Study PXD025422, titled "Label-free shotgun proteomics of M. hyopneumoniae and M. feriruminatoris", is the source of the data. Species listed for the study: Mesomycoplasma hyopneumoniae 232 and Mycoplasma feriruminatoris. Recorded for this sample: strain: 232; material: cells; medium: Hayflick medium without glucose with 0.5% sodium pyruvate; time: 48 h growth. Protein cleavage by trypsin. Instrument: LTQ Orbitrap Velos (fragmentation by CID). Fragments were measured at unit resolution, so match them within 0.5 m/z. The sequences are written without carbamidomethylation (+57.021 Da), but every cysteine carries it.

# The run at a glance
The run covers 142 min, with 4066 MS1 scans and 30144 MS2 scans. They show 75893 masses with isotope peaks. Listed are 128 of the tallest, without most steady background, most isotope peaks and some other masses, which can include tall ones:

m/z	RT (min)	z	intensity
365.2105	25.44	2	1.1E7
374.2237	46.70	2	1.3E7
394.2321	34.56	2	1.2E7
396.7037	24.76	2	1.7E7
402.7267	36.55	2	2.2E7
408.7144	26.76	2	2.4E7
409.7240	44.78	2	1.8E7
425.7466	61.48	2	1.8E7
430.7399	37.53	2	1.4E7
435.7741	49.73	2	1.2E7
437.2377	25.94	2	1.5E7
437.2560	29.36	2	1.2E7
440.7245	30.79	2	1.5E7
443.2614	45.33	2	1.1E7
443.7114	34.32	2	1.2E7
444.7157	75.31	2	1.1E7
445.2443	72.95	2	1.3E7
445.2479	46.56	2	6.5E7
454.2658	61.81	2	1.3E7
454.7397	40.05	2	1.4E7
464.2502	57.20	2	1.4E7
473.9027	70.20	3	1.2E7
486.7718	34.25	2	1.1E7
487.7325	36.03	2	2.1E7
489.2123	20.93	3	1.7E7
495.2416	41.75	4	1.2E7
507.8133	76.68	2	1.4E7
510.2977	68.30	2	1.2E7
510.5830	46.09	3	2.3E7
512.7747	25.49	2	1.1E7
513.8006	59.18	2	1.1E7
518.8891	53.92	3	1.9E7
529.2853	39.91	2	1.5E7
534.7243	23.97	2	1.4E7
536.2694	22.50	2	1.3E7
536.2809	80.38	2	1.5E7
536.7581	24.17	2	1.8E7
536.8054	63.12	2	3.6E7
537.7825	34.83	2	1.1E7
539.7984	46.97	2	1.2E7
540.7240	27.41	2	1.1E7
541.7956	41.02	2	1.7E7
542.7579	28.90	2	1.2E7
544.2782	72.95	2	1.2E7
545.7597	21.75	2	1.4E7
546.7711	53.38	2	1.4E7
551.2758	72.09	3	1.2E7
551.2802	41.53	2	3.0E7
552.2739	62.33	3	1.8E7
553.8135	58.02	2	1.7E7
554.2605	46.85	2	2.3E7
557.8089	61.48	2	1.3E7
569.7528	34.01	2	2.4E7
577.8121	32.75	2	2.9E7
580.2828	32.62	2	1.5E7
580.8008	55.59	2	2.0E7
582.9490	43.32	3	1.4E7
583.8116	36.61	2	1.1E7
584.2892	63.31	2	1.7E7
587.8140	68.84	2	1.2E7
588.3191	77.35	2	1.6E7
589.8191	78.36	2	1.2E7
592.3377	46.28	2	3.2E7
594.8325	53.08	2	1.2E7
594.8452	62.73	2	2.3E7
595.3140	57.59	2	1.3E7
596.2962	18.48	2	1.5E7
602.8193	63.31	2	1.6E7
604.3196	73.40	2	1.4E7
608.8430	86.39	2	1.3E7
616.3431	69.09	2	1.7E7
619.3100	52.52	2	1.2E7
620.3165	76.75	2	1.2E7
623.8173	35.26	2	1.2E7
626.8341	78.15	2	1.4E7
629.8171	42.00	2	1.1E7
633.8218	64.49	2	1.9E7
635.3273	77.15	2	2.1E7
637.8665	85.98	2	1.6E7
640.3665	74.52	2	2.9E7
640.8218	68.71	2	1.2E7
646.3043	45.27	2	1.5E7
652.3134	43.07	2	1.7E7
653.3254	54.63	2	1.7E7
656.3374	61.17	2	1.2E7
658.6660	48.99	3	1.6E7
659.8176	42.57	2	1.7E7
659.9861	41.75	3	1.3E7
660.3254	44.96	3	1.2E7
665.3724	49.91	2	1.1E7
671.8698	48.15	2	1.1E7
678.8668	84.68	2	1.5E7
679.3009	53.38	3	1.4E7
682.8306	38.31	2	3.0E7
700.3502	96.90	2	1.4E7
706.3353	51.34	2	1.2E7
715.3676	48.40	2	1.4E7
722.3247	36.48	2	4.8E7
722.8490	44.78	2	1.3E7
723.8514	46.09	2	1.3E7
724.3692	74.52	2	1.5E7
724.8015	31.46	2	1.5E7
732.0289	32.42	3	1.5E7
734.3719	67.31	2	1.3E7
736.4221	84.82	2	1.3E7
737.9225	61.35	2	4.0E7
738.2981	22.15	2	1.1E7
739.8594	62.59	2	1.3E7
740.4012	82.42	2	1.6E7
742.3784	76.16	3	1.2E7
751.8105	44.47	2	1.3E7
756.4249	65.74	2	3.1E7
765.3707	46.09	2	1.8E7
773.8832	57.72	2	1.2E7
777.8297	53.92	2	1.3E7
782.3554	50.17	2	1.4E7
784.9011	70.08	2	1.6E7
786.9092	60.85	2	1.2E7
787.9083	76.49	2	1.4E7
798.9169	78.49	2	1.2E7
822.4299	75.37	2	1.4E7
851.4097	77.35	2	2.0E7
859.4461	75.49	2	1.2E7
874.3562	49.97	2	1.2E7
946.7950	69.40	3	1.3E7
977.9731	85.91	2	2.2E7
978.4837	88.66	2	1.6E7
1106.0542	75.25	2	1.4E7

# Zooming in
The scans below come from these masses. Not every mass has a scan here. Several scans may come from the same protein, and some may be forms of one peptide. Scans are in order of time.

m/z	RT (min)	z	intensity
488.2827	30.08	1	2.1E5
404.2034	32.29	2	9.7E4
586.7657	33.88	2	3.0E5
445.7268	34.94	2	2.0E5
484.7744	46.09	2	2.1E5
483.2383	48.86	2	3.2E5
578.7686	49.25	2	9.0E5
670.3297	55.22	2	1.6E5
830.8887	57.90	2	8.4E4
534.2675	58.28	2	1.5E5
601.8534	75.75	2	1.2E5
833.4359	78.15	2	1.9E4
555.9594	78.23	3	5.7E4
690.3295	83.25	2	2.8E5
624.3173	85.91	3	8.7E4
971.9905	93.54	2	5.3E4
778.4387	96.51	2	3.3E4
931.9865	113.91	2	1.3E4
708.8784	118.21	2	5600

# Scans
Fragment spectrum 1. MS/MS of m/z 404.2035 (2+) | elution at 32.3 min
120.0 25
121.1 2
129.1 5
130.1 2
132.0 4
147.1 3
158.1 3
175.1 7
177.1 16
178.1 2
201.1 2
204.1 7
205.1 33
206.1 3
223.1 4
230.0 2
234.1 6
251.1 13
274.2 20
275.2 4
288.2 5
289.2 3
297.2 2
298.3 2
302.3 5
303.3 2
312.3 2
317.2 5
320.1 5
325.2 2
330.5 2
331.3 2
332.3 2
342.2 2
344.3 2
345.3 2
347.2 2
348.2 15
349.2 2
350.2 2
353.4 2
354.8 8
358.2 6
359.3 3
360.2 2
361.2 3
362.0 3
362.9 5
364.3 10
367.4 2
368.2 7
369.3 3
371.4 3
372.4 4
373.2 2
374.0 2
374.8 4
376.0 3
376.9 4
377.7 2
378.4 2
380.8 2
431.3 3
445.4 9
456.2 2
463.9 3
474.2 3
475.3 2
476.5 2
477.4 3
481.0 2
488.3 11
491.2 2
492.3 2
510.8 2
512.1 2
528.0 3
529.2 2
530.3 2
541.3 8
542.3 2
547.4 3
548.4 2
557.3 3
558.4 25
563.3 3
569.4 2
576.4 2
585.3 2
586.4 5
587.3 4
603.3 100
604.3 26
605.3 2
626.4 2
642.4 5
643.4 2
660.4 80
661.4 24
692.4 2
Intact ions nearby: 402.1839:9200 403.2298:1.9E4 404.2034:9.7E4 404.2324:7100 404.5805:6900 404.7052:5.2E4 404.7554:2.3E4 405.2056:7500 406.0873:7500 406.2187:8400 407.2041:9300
Explained peaks:
- y1 +K, 147.1
- y2 +G, 204.1
- y3 +L, 317.2
- y4 +N, 431.3
- y5 +G, 488.3
- y6 +N(+0.98), 603.3
- y7 +G, 660.4
- b2 +FG, 205.1
- b3 +N(+0.98), 320.1
- b5 +GN, 491.2
- b6 +L, 604.3
- y1-H2O, 129.1
- b5-NH3, 474.2
- a2, 177.1
- b6 13C, 605.3
Best match: FGN(+0.98)GNLGK
Estimated confidence: very strong
From: YbhB/YbcL family Raf kinase inhibitor-like protein (mhp434, Q600M1, Mesomycoplasma hyopneumoniae)

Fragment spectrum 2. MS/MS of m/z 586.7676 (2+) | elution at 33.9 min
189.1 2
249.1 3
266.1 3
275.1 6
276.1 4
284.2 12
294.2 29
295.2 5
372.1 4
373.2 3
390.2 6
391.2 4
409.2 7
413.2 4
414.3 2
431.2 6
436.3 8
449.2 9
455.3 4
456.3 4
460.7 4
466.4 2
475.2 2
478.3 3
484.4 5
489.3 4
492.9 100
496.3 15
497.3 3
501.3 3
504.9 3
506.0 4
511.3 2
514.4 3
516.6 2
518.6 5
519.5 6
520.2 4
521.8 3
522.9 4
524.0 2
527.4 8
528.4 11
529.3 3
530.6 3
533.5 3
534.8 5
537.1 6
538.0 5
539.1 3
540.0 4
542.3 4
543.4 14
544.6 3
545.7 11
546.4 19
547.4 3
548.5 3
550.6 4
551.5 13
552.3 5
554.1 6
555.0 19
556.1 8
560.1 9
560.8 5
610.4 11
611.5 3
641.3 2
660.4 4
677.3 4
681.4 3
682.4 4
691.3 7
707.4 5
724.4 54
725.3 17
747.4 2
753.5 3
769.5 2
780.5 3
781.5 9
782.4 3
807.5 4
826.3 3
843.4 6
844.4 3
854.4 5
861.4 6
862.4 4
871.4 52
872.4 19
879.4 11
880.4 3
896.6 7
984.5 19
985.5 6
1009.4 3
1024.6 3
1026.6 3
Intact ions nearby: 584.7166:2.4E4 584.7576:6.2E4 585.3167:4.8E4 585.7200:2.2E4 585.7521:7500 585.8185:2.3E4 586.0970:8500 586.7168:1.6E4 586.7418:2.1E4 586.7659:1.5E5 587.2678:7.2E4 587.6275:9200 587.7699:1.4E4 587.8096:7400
Explained peaks:
- y2 +FK, 294.2
- y3 +D, 409.2
- y4 +S, 496.3
- y5 +N, 610.4
- y6 +N, 724.4
- y7 +M(+15.99), 871.4
- y8 +L, 984.5
- y8++, 492.9
- y9++ +T, 543.4
- b2 +ST, 189.1
- b4 +LM(+15.99), 449.2
- b6 +NN, 677.3
- b8 +SD, 879.4
- y4-H2O, 478.3
- y6-NH3, 707.4
- y7-NH3, 854.4
- b3-H2O, 284.2
- b4-H2O, 431.2
- b6-NH3, 660.4
- b7-NH3, 747.4
- b8-H2O, 861.4
- b9-NH3, 1009.4
- y4 13C, 497.3
- y5 13C, 611.5
- y6 13C, 725.3
- y7 13C, 872.4
- b8 13C, 880.4
- y8 13C, 985.5
Best match: STLM(+15.99)NNSDFK
Estimated confidence: very strong
From: Large ribosomal subunit protein bL35 (rpmI, Q601E5, Mesomycoplasma hyopneumoniae)

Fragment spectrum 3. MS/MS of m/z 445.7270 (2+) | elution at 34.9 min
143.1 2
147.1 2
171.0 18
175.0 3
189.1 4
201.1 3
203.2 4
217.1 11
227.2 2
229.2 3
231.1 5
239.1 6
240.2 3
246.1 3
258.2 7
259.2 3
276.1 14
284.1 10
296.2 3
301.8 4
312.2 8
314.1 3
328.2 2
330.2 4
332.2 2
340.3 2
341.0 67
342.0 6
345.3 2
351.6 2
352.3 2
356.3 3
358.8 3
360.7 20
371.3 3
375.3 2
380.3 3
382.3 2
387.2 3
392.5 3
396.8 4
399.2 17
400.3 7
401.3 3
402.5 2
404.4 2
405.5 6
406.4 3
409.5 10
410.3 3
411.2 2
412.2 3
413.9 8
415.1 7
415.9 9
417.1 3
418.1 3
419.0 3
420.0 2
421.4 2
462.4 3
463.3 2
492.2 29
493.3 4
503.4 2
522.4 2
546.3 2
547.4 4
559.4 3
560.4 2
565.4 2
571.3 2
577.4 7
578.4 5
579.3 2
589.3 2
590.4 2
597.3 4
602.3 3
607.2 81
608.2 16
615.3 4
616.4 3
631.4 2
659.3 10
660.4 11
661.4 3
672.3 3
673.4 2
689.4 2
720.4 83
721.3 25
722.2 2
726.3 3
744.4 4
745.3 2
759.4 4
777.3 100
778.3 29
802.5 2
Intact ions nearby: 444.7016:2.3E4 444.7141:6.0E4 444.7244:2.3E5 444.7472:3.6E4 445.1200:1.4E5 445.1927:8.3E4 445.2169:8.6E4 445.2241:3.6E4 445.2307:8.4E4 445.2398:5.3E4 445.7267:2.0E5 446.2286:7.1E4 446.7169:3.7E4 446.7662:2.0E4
Explained peaks:
- y1 +K, 147.1
- y2 +E, 276.1
- y4 +SE, 492.2
- y5 +D, 607.2
- y6 +L, 720.4
- y6++, 360.7
- y7 +G, 777.3
- b2 +LG, 171.0
- b3 +L, 284.1
- b4 +D, 399.2
- b6 +SE, 615.3
- y2-H2O, 258.2
- y3-H2O, 387.2
- b6-H2O, 597.3
- b7-H2O, 726.3
- a2, 143.1
- y4 13C, 493.3
- y5 13C, 608.2
- y6 13C, 721.3
- y7 13C, 778.3
Best match: LGLDSEEK
Estimated confidence: very strong
From: YbhB/YbcL family Raf kinase inhibitor-like protein (mhp434, Q600M1, Mesomycoplasma hyopneumoniae)

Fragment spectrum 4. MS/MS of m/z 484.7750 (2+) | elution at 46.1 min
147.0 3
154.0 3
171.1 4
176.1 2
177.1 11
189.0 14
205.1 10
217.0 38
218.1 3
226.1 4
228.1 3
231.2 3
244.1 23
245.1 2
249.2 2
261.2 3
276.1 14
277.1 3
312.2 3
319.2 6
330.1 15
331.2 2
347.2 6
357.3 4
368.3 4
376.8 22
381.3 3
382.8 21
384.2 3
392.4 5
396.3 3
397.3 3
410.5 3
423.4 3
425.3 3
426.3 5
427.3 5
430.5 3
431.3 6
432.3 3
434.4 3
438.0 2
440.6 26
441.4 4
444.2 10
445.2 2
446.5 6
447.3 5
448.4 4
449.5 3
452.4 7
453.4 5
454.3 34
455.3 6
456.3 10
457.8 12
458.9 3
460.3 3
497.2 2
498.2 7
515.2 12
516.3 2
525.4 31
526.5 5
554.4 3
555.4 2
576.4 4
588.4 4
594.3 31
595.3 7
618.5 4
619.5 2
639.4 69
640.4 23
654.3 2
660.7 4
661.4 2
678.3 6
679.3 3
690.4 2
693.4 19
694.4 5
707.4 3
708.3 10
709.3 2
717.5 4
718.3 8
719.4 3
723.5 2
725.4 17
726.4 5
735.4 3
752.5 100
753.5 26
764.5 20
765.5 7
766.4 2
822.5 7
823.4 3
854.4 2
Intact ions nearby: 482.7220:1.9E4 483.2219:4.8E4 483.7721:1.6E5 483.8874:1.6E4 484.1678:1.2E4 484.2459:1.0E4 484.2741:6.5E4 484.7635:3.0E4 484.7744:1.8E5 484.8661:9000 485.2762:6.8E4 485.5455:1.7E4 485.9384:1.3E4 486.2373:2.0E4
Explained peaks:
- y1 +K, 147.0
- y2 +P, 244.1
- y3 +L, 357.3
- y4 +P, 454.3
- y5 +A, 525.4
- y6 +N, 639.4
- y7 +L, 752.5
- y7++, 376.8
- b2 +SE, 217.0
- b3 +L, 330.1
- b4 +N, 444.2
- b5 +A, 515.2
- b7 +PL, 725.4
- b8 +P, 822.5
- y2-H2O, 226.1
- y7-NH3, 735.4
- b3-H2O, 312.2
- b4-H2O, 426.3
- b5-H2O, 497.2
- b5-NH3, 498.2
- b6-H2O, 594.3
- b7-H2O, 707.4
- b7-NH3, 708.3
- a2, 189.0
- b4 13C, 445.2
- y4 13C, 455.3
- b5 13C, 516.3
- y5 13C, 526.5
- y6 13C, 640.4
- b7-NH3 13C, 709.3
- b7 13C, 726.4
- y7 13C, 753.5
- b8 13C, 823.4
Best match: SELNAPLPK
Estimated confidence: very strong
From: YbhB/YbcL family Raf kinase inhibitor-like protein (mhp434, Q600M1, Mesomycoplasma hyopneumoniae)

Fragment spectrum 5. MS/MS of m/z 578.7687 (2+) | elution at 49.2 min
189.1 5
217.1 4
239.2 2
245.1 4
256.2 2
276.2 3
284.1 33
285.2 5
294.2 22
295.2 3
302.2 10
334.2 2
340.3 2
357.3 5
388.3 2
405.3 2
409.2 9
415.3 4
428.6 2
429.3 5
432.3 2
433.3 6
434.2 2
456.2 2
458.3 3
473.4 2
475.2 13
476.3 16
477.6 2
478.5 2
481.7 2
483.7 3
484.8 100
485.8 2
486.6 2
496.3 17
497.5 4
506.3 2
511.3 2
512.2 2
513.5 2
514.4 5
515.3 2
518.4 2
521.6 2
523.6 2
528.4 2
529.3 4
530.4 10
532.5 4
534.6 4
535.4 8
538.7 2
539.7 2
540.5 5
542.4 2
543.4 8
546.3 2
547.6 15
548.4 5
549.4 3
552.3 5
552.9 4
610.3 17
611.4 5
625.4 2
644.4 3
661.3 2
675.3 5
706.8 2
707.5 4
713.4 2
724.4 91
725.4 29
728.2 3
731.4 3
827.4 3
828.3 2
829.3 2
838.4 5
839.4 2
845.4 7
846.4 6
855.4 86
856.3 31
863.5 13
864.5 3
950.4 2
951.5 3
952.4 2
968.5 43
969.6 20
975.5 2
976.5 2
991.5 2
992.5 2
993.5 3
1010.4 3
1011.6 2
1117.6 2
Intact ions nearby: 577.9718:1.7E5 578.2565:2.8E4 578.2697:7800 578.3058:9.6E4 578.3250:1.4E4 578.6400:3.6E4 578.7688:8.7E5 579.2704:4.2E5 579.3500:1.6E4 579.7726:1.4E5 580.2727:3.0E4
Relative to scan 2, the neutral mass is about 16.00 Da lighter. Recurring here: that scan's b2, y2, y3, y4, y5 and y6. Moved by the same mass: that scan's b4 to 433.3, b6 to 661.3, b8 to 863.5, y7 to 855.4, y8 to 968.5.
Explained peaks:
- y2 +FK, 294.2
- y3 +D, 409.2
- y4 +S, 496.3
- y5 +N, 610.3
- y6 +N, 724.4
- y7 +M, 855.4
- y8 +L, 968.5
- y8++, 484.8
- b2 +ST, 189.1
- b3 +L, 302.2
- b4 +M, 433.3
- b6 +NN, 661.3
- b8 +SD, 863.5
- b9 +F, 1010.4
- y2-H2O, 276.2
- y7-NH3, 838.4
- y8-NH3, 951.5
- b3-H2O, 284.1
- b4-H2O, 415.3
- b5-H2O, 529.3
- b5-NH3, 530.4
- b6-NH3, 644.4
- b7-NH3, 731.4
- b8-H2O, 845.4
- b9-NH3, 993.5
- a4, 405.3
- b4 13C, 434.2
- y4 13C, 497.5
- y5 13C, 611.4
- y6 13C, 725.4
- y7-NH3 13C, 839.4
- y7 13C, 856.3
- b8 13C, 864.5
- y8-NH3 13C, 952.4
- y8 13C, 969.6
- b9 13C, 1011.6
Best match: STLMNNSDFK
Estimated confidence: very strong
From: Large ribosomal subunit protein bL35 (rpmI, Q601E5, Mesomycoplasma hyopneumoniae)

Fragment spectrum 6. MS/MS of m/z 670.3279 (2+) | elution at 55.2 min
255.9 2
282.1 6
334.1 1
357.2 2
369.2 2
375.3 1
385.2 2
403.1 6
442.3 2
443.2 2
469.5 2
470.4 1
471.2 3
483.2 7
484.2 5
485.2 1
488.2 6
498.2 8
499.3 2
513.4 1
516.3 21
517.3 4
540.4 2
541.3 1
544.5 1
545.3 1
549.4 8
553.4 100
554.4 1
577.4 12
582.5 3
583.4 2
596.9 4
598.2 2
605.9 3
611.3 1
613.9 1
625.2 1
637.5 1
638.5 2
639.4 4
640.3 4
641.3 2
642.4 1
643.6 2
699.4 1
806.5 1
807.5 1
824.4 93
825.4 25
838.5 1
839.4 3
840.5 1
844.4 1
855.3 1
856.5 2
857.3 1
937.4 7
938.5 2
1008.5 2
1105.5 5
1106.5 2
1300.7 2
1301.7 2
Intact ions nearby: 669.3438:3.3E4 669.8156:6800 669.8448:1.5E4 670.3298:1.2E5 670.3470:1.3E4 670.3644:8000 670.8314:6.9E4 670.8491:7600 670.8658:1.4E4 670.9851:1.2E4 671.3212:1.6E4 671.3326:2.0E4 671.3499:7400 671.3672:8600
Explained peaks:
- y7, 824.4
- y8 +I, 937.4
- y9 +A, 1008.5
- y10 +P, 1105.5
- y10++, 553.4
- y11++ +S, 596.9
- b4, 403.1
- b5 +I, 516.3
- b5-H2O, 498.2
- a5, 488.2
- b5-H2O 13C, 499.3
- b5 13C, 517.3
- y7 13C, 825.4
- y8 13C, 938.5
- y10 13C, 1106.5
Best match: FSPAIPESSYNK
Estimated confidence: very strong
From: Replicative DNA helicase (dnaC, Q5ZZP3, Mesomycoplasma hyopneumoniae)

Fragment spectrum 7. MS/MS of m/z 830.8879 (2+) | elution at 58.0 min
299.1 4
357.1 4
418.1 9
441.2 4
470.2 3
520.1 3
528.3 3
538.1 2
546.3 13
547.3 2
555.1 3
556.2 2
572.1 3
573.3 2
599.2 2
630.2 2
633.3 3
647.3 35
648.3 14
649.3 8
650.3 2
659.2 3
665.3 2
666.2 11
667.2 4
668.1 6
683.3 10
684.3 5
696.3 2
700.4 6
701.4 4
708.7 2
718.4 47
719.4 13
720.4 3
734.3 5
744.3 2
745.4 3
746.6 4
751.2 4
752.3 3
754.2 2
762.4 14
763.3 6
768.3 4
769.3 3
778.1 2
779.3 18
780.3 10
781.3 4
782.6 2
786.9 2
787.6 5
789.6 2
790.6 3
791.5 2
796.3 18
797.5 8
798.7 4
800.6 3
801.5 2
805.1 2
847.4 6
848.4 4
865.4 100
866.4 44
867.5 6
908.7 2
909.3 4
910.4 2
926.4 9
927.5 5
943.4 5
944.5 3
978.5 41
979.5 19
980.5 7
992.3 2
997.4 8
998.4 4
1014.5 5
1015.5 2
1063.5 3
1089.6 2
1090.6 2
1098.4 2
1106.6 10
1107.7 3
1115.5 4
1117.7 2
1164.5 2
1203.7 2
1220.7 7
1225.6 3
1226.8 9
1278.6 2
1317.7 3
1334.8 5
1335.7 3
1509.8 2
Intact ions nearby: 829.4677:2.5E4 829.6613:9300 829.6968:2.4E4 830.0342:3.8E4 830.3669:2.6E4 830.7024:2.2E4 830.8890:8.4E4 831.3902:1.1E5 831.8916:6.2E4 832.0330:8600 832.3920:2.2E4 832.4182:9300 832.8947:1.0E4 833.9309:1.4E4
Explained peaks: no ion series assigned
Best match: not identified

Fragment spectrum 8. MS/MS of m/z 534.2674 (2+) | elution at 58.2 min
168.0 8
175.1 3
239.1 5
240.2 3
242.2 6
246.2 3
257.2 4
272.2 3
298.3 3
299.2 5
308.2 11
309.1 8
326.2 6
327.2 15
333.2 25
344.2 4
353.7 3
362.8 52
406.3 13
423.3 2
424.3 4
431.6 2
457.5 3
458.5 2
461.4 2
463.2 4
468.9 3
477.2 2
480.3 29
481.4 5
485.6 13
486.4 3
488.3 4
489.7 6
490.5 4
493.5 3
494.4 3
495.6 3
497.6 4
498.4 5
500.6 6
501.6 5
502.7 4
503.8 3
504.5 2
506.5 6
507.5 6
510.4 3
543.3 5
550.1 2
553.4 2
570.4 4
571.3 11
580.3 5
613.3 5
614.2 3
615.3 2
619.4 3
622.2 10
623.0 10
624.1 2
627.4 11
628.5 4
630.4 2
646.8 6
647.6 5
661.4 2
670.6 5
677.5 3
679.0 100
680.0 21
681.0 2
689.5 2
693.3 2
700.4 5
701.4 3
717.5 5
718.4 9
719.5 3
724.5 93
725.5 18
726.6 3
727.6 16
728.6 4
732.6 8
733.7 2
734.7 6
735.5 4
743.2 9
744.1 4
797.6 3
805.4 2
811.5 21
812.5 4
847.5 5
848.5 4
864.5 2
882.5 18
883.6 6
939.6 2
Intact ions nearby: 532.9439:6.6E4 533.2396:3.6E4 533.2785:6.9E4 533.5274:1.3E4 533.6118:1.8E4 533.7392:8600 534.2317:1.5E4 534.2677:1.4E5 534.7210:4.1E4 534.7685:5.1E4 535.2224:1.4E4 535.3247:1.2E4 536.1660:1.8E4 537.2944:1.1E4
Explained peaks:
- y1 +R, 175.1
- y2 +A, 246.2
- y3 +S, 333.2
- y4 +F, 480.3
- y5 +F, 627.4
- y6 +P, 724.5
- y6++, 362.8
- y7 +S, 811.5
- y7++, 406.3
- y8 +A, 882.5
- y9 +G, 939.6
- b3 +QGA, 257.2
- b4 +S, 344.2
- b7 +PFF, 735.5
- y8-H2O, 864.5
- b2-H2O, 168.0
- b3-H2O, 239.1
- b4-H2O, 326.2
- b4-NH3, 327.2
- b5-H2O, 423.3
- b6-H2O, 570.4
- b6-NH3, 571.3
- b7-H2O, 717.5
- b7-NH3, 718.4
- b8-NH3, 805.4
- y4 13C, 481.4
- y5 13C, 628.5
- b7-NH3 13C, 719.5
- y6 13C, 725.5
- y7 13C, 812.5
- y8 13C, 883.6
Best match: QGASPFFSAR
Estimated confidence: very strong
From: YbhB/YbcL family Raf kinase inhibitor-like protein (mhp434, Q600M1, Mesomycoplasma hyopneumoniae)

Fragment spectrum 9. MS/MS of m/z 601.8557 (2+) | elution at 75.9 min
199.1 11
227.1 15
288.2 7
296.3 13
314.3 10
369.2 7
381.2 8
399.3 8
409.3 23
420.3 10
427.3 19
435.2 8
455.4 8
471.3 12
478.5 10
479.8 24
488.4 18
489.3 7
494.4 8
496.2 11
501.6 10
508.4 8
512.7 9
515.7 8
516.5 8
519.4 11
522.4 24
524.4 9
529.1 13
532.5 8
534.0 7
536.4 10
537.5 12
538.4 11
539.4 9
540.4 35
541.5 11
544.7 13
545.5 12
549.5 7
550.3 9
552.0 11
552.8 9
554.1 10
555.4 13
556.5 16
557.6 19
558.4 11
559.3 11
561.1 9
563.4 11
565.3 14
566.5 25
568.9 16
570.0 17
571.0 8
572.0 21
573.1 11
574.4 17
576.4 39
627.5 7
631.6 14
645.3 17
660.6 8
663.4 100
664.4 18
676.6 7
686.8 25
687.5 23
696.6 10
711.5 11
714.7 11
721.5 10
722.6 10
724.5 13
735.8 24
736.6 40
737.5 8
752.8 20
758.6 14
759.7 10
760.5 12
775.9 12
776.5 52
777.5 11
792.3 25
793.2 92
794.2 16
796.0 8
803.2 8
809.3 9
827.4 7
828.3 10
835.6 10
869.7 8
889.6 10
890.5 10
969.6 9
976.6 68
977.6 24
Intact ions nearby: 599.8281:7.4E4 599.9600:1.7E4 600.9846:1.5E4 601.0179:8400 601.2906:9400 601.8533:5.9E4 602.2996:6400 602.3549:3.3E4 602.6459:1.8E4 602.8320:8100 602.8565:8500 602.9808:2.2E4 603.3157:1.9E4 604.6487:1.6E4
Explained peaks:
- y4, 420.3
- y5 +V, 519.4
- y6 +G, 576.4
- y7 +S, 663.4
- y8 +I, 776.5
- y9 +L, 889.6
- y10 +S, 976.6
- b3 +LLS, 314.3
- b4 +L, 427.3
- b5 +I, 540.4
- b6 +S, 627.5
- y6-H2O, 558.4
- b3-H2O, 296.3
- b4-H2O, 409.3
- b5-H2O, 522.4
- b5 13C, 541.5
- y7 13C, 664.4
- y8 13C, 777.5
- y10 13C, 977.6
Best match: LLSLISGVESGK
Estimated confidence: strong
From: Replicative DNA helicase (dnaC, Q5ZZP3, Mesomycoplasma hyopneumoniae)

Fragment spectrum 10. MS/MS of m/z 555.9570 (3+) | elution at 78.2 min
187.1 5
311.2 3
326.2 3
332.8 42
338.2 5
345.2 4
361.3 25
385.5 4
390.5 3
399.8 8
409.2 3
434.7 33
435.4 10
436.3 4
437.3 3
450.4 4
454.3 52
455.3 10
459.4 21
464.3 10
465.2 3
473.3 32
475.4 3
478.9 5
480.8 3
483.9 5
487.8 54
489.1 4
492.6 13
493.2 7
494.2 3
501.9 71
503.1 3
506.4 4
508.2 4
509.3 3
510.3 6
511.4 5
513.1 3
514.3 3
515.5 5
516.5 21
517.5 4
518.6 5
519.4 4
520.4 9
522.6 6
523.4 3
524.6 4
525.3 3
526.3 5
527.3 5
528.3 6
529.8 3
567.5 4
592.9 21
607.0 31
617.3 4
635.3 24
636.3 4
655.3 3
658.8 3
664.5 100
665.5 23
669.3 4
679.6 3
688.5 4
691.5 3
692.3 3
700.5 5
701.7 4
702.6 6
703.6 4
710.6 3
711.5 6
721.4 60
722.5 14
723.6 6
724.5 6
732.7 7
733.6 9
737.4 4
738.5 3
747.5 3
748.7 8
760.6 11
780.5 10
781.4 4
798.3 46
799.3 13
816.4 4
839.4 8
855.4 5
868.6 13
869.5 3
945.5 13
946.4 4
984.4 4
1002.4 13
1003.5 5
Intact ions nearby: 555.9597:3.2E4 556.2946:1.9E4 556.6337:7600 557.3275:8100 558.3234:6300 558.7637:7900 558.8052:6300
Explained peaks:
- y4, 454.3
- y5 +L, 567.5
- y6 +P, 664.5
- y6++, 332.8
- y7 +G, 721.4
- y7++, 361.3
- y8 +F, 868.6
- y8++, 434.7
- y9++ +Y, 516.5
- b6, 635.3
- b7 +Y, 798.3
- b7++, 399.8
- b8 +F, 945.5
- b8++, 473.3
- b9 +G, 1002.4
- b9++, 501.9
- b11++ +PL, 607.0
- b14++ +PPL, 760.6
- b6-H2O, 617.3
- b8-H2O++, 464.3
- y4 13C, 455.3
- b6 13C, 636.3
- y6 13C, 665.5
- y7 13C, 722.5
- b7 13C, 799.3
- y8 13C, 869.5
- b8 13C, 946.4
- b9 13C, 1003.5
Best match: EHPDGVYFGPLPPLK
Estimated confidence: very strong
From: YbhB/YbcL family Raf kinase inhibitor-like protein (mhp434, Q600M1, Mesomycoplasma hyopneumoniae)

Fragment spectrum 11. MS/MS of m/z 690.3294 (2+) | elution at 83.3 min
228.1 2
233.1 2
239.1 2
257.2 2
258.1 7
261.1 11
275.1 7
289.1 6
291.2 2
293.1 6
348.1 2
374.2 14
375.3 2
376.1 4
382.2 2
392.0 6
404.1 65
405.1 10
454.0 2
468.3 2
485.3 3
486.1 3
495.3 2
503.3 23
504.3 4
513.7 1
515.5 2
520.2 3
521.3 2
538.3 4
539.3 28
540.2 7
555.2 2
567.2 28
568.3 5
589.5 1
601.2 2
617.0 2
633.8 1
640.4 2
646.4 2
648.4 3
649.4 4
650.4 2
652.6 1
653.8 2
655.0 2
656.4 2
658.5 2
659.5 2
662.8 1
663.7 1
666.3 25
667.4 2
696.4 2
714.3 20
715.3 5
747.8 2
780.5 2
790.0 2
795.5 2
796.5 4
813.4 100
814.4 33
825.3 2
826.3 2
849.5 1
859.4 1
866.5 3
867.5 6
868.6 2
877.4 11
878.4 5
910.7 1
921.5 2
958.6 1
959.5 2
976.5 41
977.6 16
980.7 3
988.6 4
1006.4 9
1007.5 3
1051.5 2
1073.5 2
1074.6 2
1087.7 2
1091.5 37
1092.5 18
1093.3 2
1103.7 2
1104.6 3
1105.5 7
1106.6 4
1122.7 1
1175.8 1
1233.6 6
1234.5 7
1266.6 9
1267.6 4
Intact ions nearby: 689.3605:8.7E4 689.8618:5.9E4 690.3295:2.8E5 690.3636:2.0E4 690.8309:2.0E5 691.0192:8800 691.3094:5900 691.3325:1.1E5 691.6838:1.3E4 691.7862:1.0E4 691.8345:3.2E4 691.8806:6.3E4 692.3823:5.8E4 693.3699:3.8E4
Explained peaks: no ion series assigned
Best match: no confident match

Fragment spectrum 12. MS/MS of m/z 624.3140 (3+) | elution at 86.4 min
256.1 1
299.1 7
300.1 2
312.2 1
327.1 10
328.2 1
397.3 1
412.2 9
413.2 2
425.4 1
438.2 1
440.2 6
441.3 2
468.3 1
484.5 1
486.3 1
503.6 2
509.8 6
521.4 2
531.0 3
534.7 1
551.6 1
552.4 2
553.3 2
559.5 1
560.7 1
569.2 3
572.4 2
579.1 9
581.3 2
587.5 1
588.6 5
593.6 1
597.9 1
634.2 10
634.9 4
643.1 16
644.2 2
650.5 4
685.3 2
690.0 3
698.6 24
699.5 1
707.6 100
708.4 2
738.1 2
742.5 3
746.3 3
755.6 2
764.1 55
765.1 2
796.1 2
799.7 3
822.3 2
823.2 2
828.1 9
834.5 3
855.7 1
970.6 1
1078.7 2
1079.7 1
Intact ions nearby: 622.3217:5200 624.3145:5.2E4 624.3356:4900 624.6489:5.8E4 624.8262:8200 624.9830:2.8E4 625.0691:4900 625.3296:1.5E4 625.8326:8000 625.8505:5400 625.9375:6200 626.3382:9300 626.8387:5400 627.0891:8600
Explained peaks:
- y4, 572.4
- y6 +VA, 742.5
- y10++, 579.1
- y11++ +Q, 643.1
- y12++ +E, 707.6
- y13++ +I, 764.1
- y13+++, 509.8
- y14++ +A, 799.7
- y15++ +G, 828.1
- y15+++, 552.4
- b13++, 650.5
- y12-H2O++, 698.6
- b4-H2O, 327.1
- b5-H2O, 440.2
- b6-H2O, 569.2
- y11-H2O++ or y11-NH3++, 634.2
- b5-H2O 13C, 441.3
Best match: ESGAIEQDADIVAFLHR
Estimated confidence: very strong
From: Replicative DNA helicase (dnaC, Q5ZZP3, Mesomycoplasma hyopneumoniae)

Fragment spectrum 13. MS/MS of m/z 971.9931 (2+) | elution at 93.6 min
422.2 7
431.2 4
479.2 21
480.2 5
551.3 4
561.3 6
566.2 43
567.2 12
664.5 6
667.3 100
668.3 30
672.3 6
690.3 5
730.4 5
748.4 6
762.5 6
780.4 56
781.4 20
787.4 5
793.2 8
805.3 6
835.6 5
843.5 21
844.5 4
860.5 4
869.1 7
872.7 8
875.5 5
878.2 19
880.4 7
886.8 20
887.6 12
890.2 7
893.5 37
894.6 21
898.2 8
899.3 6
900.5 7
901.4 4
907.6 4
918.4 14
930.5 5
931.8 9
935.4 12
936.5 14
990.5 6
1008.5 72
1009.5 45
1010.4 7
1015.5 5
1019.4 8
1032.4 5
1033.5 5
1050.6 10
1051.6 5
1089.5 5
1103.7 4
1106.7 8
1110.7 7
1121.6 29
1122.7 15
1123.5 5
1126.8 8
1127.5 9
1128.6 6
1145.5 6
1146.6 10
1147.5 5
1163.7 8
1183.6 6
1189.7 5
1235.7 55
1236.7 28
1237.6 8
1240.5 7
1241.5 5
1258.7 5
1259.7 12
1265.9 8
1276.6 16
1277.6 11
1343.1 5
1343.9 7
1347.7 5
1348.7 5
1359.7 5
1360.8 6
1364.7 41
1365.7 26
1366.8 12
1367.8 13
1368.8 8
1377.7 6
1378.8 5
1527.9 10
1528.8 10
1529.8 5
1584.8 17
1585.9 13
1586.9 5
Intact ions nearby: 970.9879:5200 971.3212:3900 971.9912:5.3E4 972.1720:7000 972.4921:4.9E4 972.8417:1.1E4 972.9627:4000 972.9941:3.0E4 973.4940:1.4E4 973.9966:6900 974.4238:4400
Explained peaks:
- y3 +FQK, 422.2
- y4 +G, 479.2
- y5 +S, 566.2
- y6 +T, 667.3
- y7 +L, 780.4
- y8 +L, 893.5
- y9 +D, 1008.5
- y10 +L, 1121.6
- y11 +N, 1235.7
- y12 +E, 1364.7
- y14 +GY, 1584.8
- y14++, 793.2
- y15++ +T, 843.5
- b9, 935.4
- b10 +D, 1050.6
- b11 +L, 1163.7
- b12 +L, 1276.6
- b13 +T, 1377.7
- y7-H2O, 762.5
- y8-H2O, 875.5
- y9-H2O, 990.5
- y10-H2O, 1103.7
- y12-NH3, 1347.7
- b7-H2O, 690.3
- b8-NH3, 805.3
- b9-NH3, 918.4
- b10-H2O, 1032.4
- b11-H2O, 1145.5
- b11-NH3, 1146.6
- b12-H2O, 1258.7
- b12-NH3, 1259.7
- b13-H2O, 1359.7
- a6, 551.3
- y4 13C, 480.2
- y5 13C, 567.2
- y6 13C, 668.3
- y7 13C, 781.4
- y8 13C, 894.6
- y9 13C, 1009.5
- b10 13C, 1051.6
- y10 13C, 1122.7
- b11-NH3 13C, 1147.5
- y11 13C, 1236.7
- b12 13C, 1277.6
- y12-NH3 13C, 1348.7
- y12 13C, 1365.7
- b13 13C, 1378.8
- y14 13C, 1585.9
Best match: GISTGYENLDLLTSGFQK
Estimated confidence: very strong
From: Replicative DNA helicase (dnaC, Q5ZZP3, Mesomycoplasma hyopneumoniae)

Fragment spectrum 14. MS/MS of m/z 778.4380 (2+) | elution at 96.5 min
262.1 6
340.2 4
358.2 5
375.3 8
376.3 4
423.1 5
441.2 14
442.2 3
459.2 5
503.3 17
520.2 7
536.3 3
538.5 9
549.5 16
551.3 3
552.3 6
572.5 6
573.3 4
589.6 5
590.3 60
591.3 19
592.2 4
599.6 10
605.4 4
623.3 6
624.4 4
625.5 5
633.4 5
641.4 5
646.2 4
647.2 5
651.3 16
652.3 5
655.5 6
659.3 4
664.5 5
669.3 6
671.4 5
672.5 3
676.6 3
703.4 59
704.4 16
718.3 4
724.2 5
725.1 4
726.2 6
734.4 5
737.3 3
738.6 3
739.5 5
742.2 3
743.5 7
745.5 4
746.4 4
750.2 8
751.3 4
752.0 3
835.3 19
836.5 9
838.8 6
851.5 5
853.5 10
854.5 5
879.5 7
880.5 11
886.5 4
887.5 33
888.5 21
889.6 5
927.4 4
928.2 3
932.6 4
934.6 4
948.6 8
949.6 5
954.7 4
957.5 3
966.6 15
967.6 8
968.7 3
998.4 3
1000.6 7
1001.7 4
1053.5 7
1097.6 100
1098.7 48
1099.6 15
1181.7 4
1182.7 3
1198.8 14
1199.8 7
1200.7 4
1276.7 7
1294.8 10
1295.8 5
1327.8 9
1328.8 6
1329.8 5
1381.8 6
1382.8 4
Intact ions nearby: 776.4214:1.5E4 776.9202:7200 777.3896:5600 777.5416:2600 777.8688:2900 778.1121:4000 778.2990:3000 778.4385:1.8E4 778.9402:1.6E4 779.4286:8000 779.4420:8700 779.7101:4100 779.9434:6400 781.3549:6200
Explained peaks:
- y2 +SR, 262.1
- y3 +L, 375.3
- y4 +Q, 503.3
- y5 +S, 590.3
- y6 +L, 703.4
- y8 +LA, 887.5
- y9 +I, 1000.6
- y10 +P, 1097.6
- y10++, 549.5
- y11 +T, 1198.8
- y12 +E, 1327.8
- b4, 459.2
- b6 +PI, 669.3
- b8 +LA, 853.5
- b9 +L, 966.6
- b10 +S, 1053.5
- b12 +QL, 1294.8
- b13 +S, 1381.8
- b3-H2O, 340.2
- b4-H2O, 441.2
- b6-H2O, 651.3
- b9-H2O, 948.6
- b12-H2O, 1276.7
- a6, 641.4
- y5 13C, 591.3
- b6-H2O 13C, 652.3
- y6 13C, 704.4
- b8 13C, 854.5
- y8 13C, 888.5
- b9-H2O 13C, 949.6
- b9 13C, 967.6
- y9 13C, 1001.7
- y10 13C, 1098.7
- y11 13C, 1199.8
- b12 13C, 1295.8
- y12 13C, 1328.8
- b13 13C, 1382.8
Best match: EVETPILALSQLSR
Estimated confidence: very strong
From: Replicative DNA helicase (dnaC, Q5ZZP3, Mesomycoplasma hyopneumoniae)

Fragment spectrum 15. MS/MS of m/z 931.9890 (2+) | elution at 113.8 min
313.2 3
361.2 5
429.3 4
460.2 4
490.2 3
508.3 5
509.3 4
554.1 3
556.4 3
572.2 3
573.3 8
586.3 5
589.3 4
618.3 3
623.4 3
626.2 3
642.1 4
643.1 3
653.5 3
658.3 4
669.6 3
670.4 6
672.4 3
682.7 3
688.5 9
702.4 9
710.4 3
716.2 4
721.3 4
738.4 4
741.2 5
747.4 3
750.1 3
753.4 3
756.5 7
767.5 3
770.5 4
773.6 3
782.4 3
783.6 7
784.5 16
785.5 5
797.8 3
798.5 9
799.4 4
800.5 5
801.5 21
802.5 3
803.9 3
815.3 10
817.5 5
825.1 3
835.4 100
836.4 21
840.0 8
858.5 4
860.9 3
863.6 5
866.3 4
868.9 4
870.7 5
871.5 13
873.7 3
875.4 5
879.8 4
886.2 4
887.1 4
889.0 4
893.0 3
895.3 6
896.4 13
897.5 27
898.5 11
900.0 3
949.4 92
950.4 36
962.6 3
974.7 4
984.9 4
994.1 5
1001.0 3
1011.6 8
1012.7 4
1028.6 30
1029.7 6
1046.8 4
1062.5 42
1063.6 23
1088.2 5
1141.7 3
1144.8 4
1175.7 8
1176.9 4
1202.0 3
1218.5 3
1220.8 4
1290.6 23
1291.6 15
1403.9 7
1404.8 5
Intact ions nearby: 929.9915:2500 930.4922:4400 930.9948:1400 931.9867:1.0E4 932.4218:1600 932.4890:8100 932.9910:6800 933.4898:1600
Explained peaks:
- y3 +SVR, 361.2
- y4 +F, 508.3
- y5 +D, 623.4
- y6 +D, 738.4
- y7 +P, 835.4
- y8 +N, 949.4
- y9 +L, 1062.5
- y11 +DI, 1290.6
- y12++ +I, 702.4
- b3 +VVN, 313.2
- b4 +F, 460.2
- b5 +I, 573.3
- b6 +D, 688.5
- b7 +I, 801.5
- b9 +LN, 1028.6
- y6-NH3, 721.3
- b6-H2O, 670.4
- b7-NH3, 784.5
- b8-NH3, 897.5
- b9-NH3, 1011.6
- b7-NH3 13C, 785.5
- b7 13C, 802.5
- y7 13C, 836.4
- b8-NH3 13C, 898.5
- y8 13C, 950.4
- b9-NH3 13C, 1012.7
- b9 13C, 1029.7
- y9 13C, 1063.6
- y11 13C, 1291.6
Best match: VVNFIDILNPDDFSVR
Estimated confidence: very strong
From: Replicative DNA helicase (dnaC, Q5ZZP3, Mesomycoplasma hyopneumoniae)

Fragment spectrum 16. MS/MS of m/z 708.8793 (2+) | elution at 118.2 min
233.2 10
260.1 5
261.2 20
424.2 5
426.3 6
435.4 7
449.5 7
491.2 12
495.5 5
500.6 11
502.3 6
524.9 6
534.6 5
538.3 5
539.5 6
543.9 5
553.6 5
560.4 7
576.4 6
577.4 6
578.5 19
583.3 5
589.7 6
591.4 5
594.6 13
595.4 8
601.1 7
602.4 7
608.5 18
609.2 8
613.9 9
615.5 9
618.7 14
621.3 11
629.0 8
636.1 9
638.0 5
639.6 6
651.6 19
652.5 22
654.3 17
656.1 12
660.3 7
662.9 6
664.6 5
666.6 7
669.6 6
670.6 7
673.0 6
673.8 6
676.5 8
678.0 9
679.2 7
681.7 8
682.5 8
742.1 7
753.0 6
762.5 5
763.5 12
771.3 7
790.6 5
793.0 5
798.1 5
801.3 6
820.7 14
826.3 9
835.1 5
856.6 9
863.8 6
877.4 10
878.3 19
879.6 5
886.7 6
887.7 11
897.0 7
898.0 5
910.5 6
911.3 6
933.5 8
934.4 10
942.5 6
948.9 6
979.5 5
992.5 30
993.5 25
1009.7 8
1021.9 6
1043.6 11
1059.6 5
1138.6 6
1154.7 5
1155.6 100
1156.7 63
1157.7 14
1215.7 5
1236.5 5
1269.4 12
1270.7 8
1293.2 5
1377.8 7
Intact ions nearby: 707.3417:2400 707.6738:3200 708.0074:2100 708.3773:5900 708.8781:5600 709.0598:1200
Explained peaks:
- y2 +IK, 260.1
- y4 +EL, 502.3
- y5 +L, 615.5
- y6 +F, 762.5
- y7 +D, 877.4
- y8 +D, 992.5
- y9 +Y, 1155.6
- y9++, 578.5
- b2 +LF, 261.2
- b3 +Y, 424.2
- b5 +DD, 654.3
- b6 +F, 801.3
- b8 +LE, 1043.6
- b10 +LI, 1269.4
- b5-H2O, 636.1
- a2, 233.2
- y9 13C, 1156.7
Best match: LFYDDFLELIK as its M+1 isotope
Estimated confidence: very strong
From: YbhB/YbcL family Raf kinase inhibitor-like protein (mhp434, Q600M1, Mesomycoplasma hyopneumoniae)

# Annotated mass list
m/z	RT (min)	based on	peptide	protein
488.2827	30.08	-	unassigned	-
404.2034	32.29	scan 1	FGN(+0.98)GNLGK	mhp434
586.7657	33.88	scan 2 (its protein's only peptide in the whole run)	STLM(+15.99)NNSDFK	rpmI (rests on one peptide)
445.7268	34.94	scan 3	LGLDSEEK	mhp434
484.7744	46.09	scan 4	SELNAPLPK	mhp434
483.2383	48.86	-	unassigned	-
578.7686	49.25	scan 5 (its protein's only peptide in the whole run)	STLMNNSDFK	rpmI (rests on one peptide)
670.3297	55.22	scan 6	FSPAIPESSYNK	dnaC
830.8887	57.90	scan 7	unassigned	-
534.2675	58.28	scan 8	QGASPFFSAR	mhp434
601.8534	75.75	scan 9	LLSLISGVESGK	dnaC
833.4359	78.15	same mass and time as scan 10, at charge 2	EHPDGVYFGPLPPLK	mhp434
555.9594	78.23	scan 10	EHPDGVYFGPLPPLK	mhp434
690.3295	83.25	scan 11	unassigned	-
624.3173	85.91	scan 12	ESGAIEQDADIVAFLHR	dnaC
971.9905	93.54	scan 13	GISTGYENLDLLTSGFQK	dnaC
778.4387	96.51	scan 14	EVETPILALSQLSR	dnaC
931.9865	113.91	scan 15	VVNFIDILNPDDFSVR	dnaC
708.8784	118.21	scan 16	LFYDDFLELIK as its M+1 isotope	mhp434

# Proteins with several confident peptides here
- Scans 1, 3, 4, 8, 10 and 16: 6 peptides of YbhB/YbcL family Raf kinase inhibitor-like protein (mhp434, Q600M1, Mesomycoplasma hyopneumoniae). These scans cover residues 18-25, 110-124, 150-160, 192-200, 237-246 and 330-337 of its 408 residues.
- Scans 6, 9, 12, 13, 14 and 15: 6 peptides of Replicative DNA helicase (dnaC, Q5ZZP3, Mesomycoplasma hyopneumoniae). These scans cover residues 26-41, 181-198, 246-257, 351-364, 381-397 and 442-453 of its 463 residues.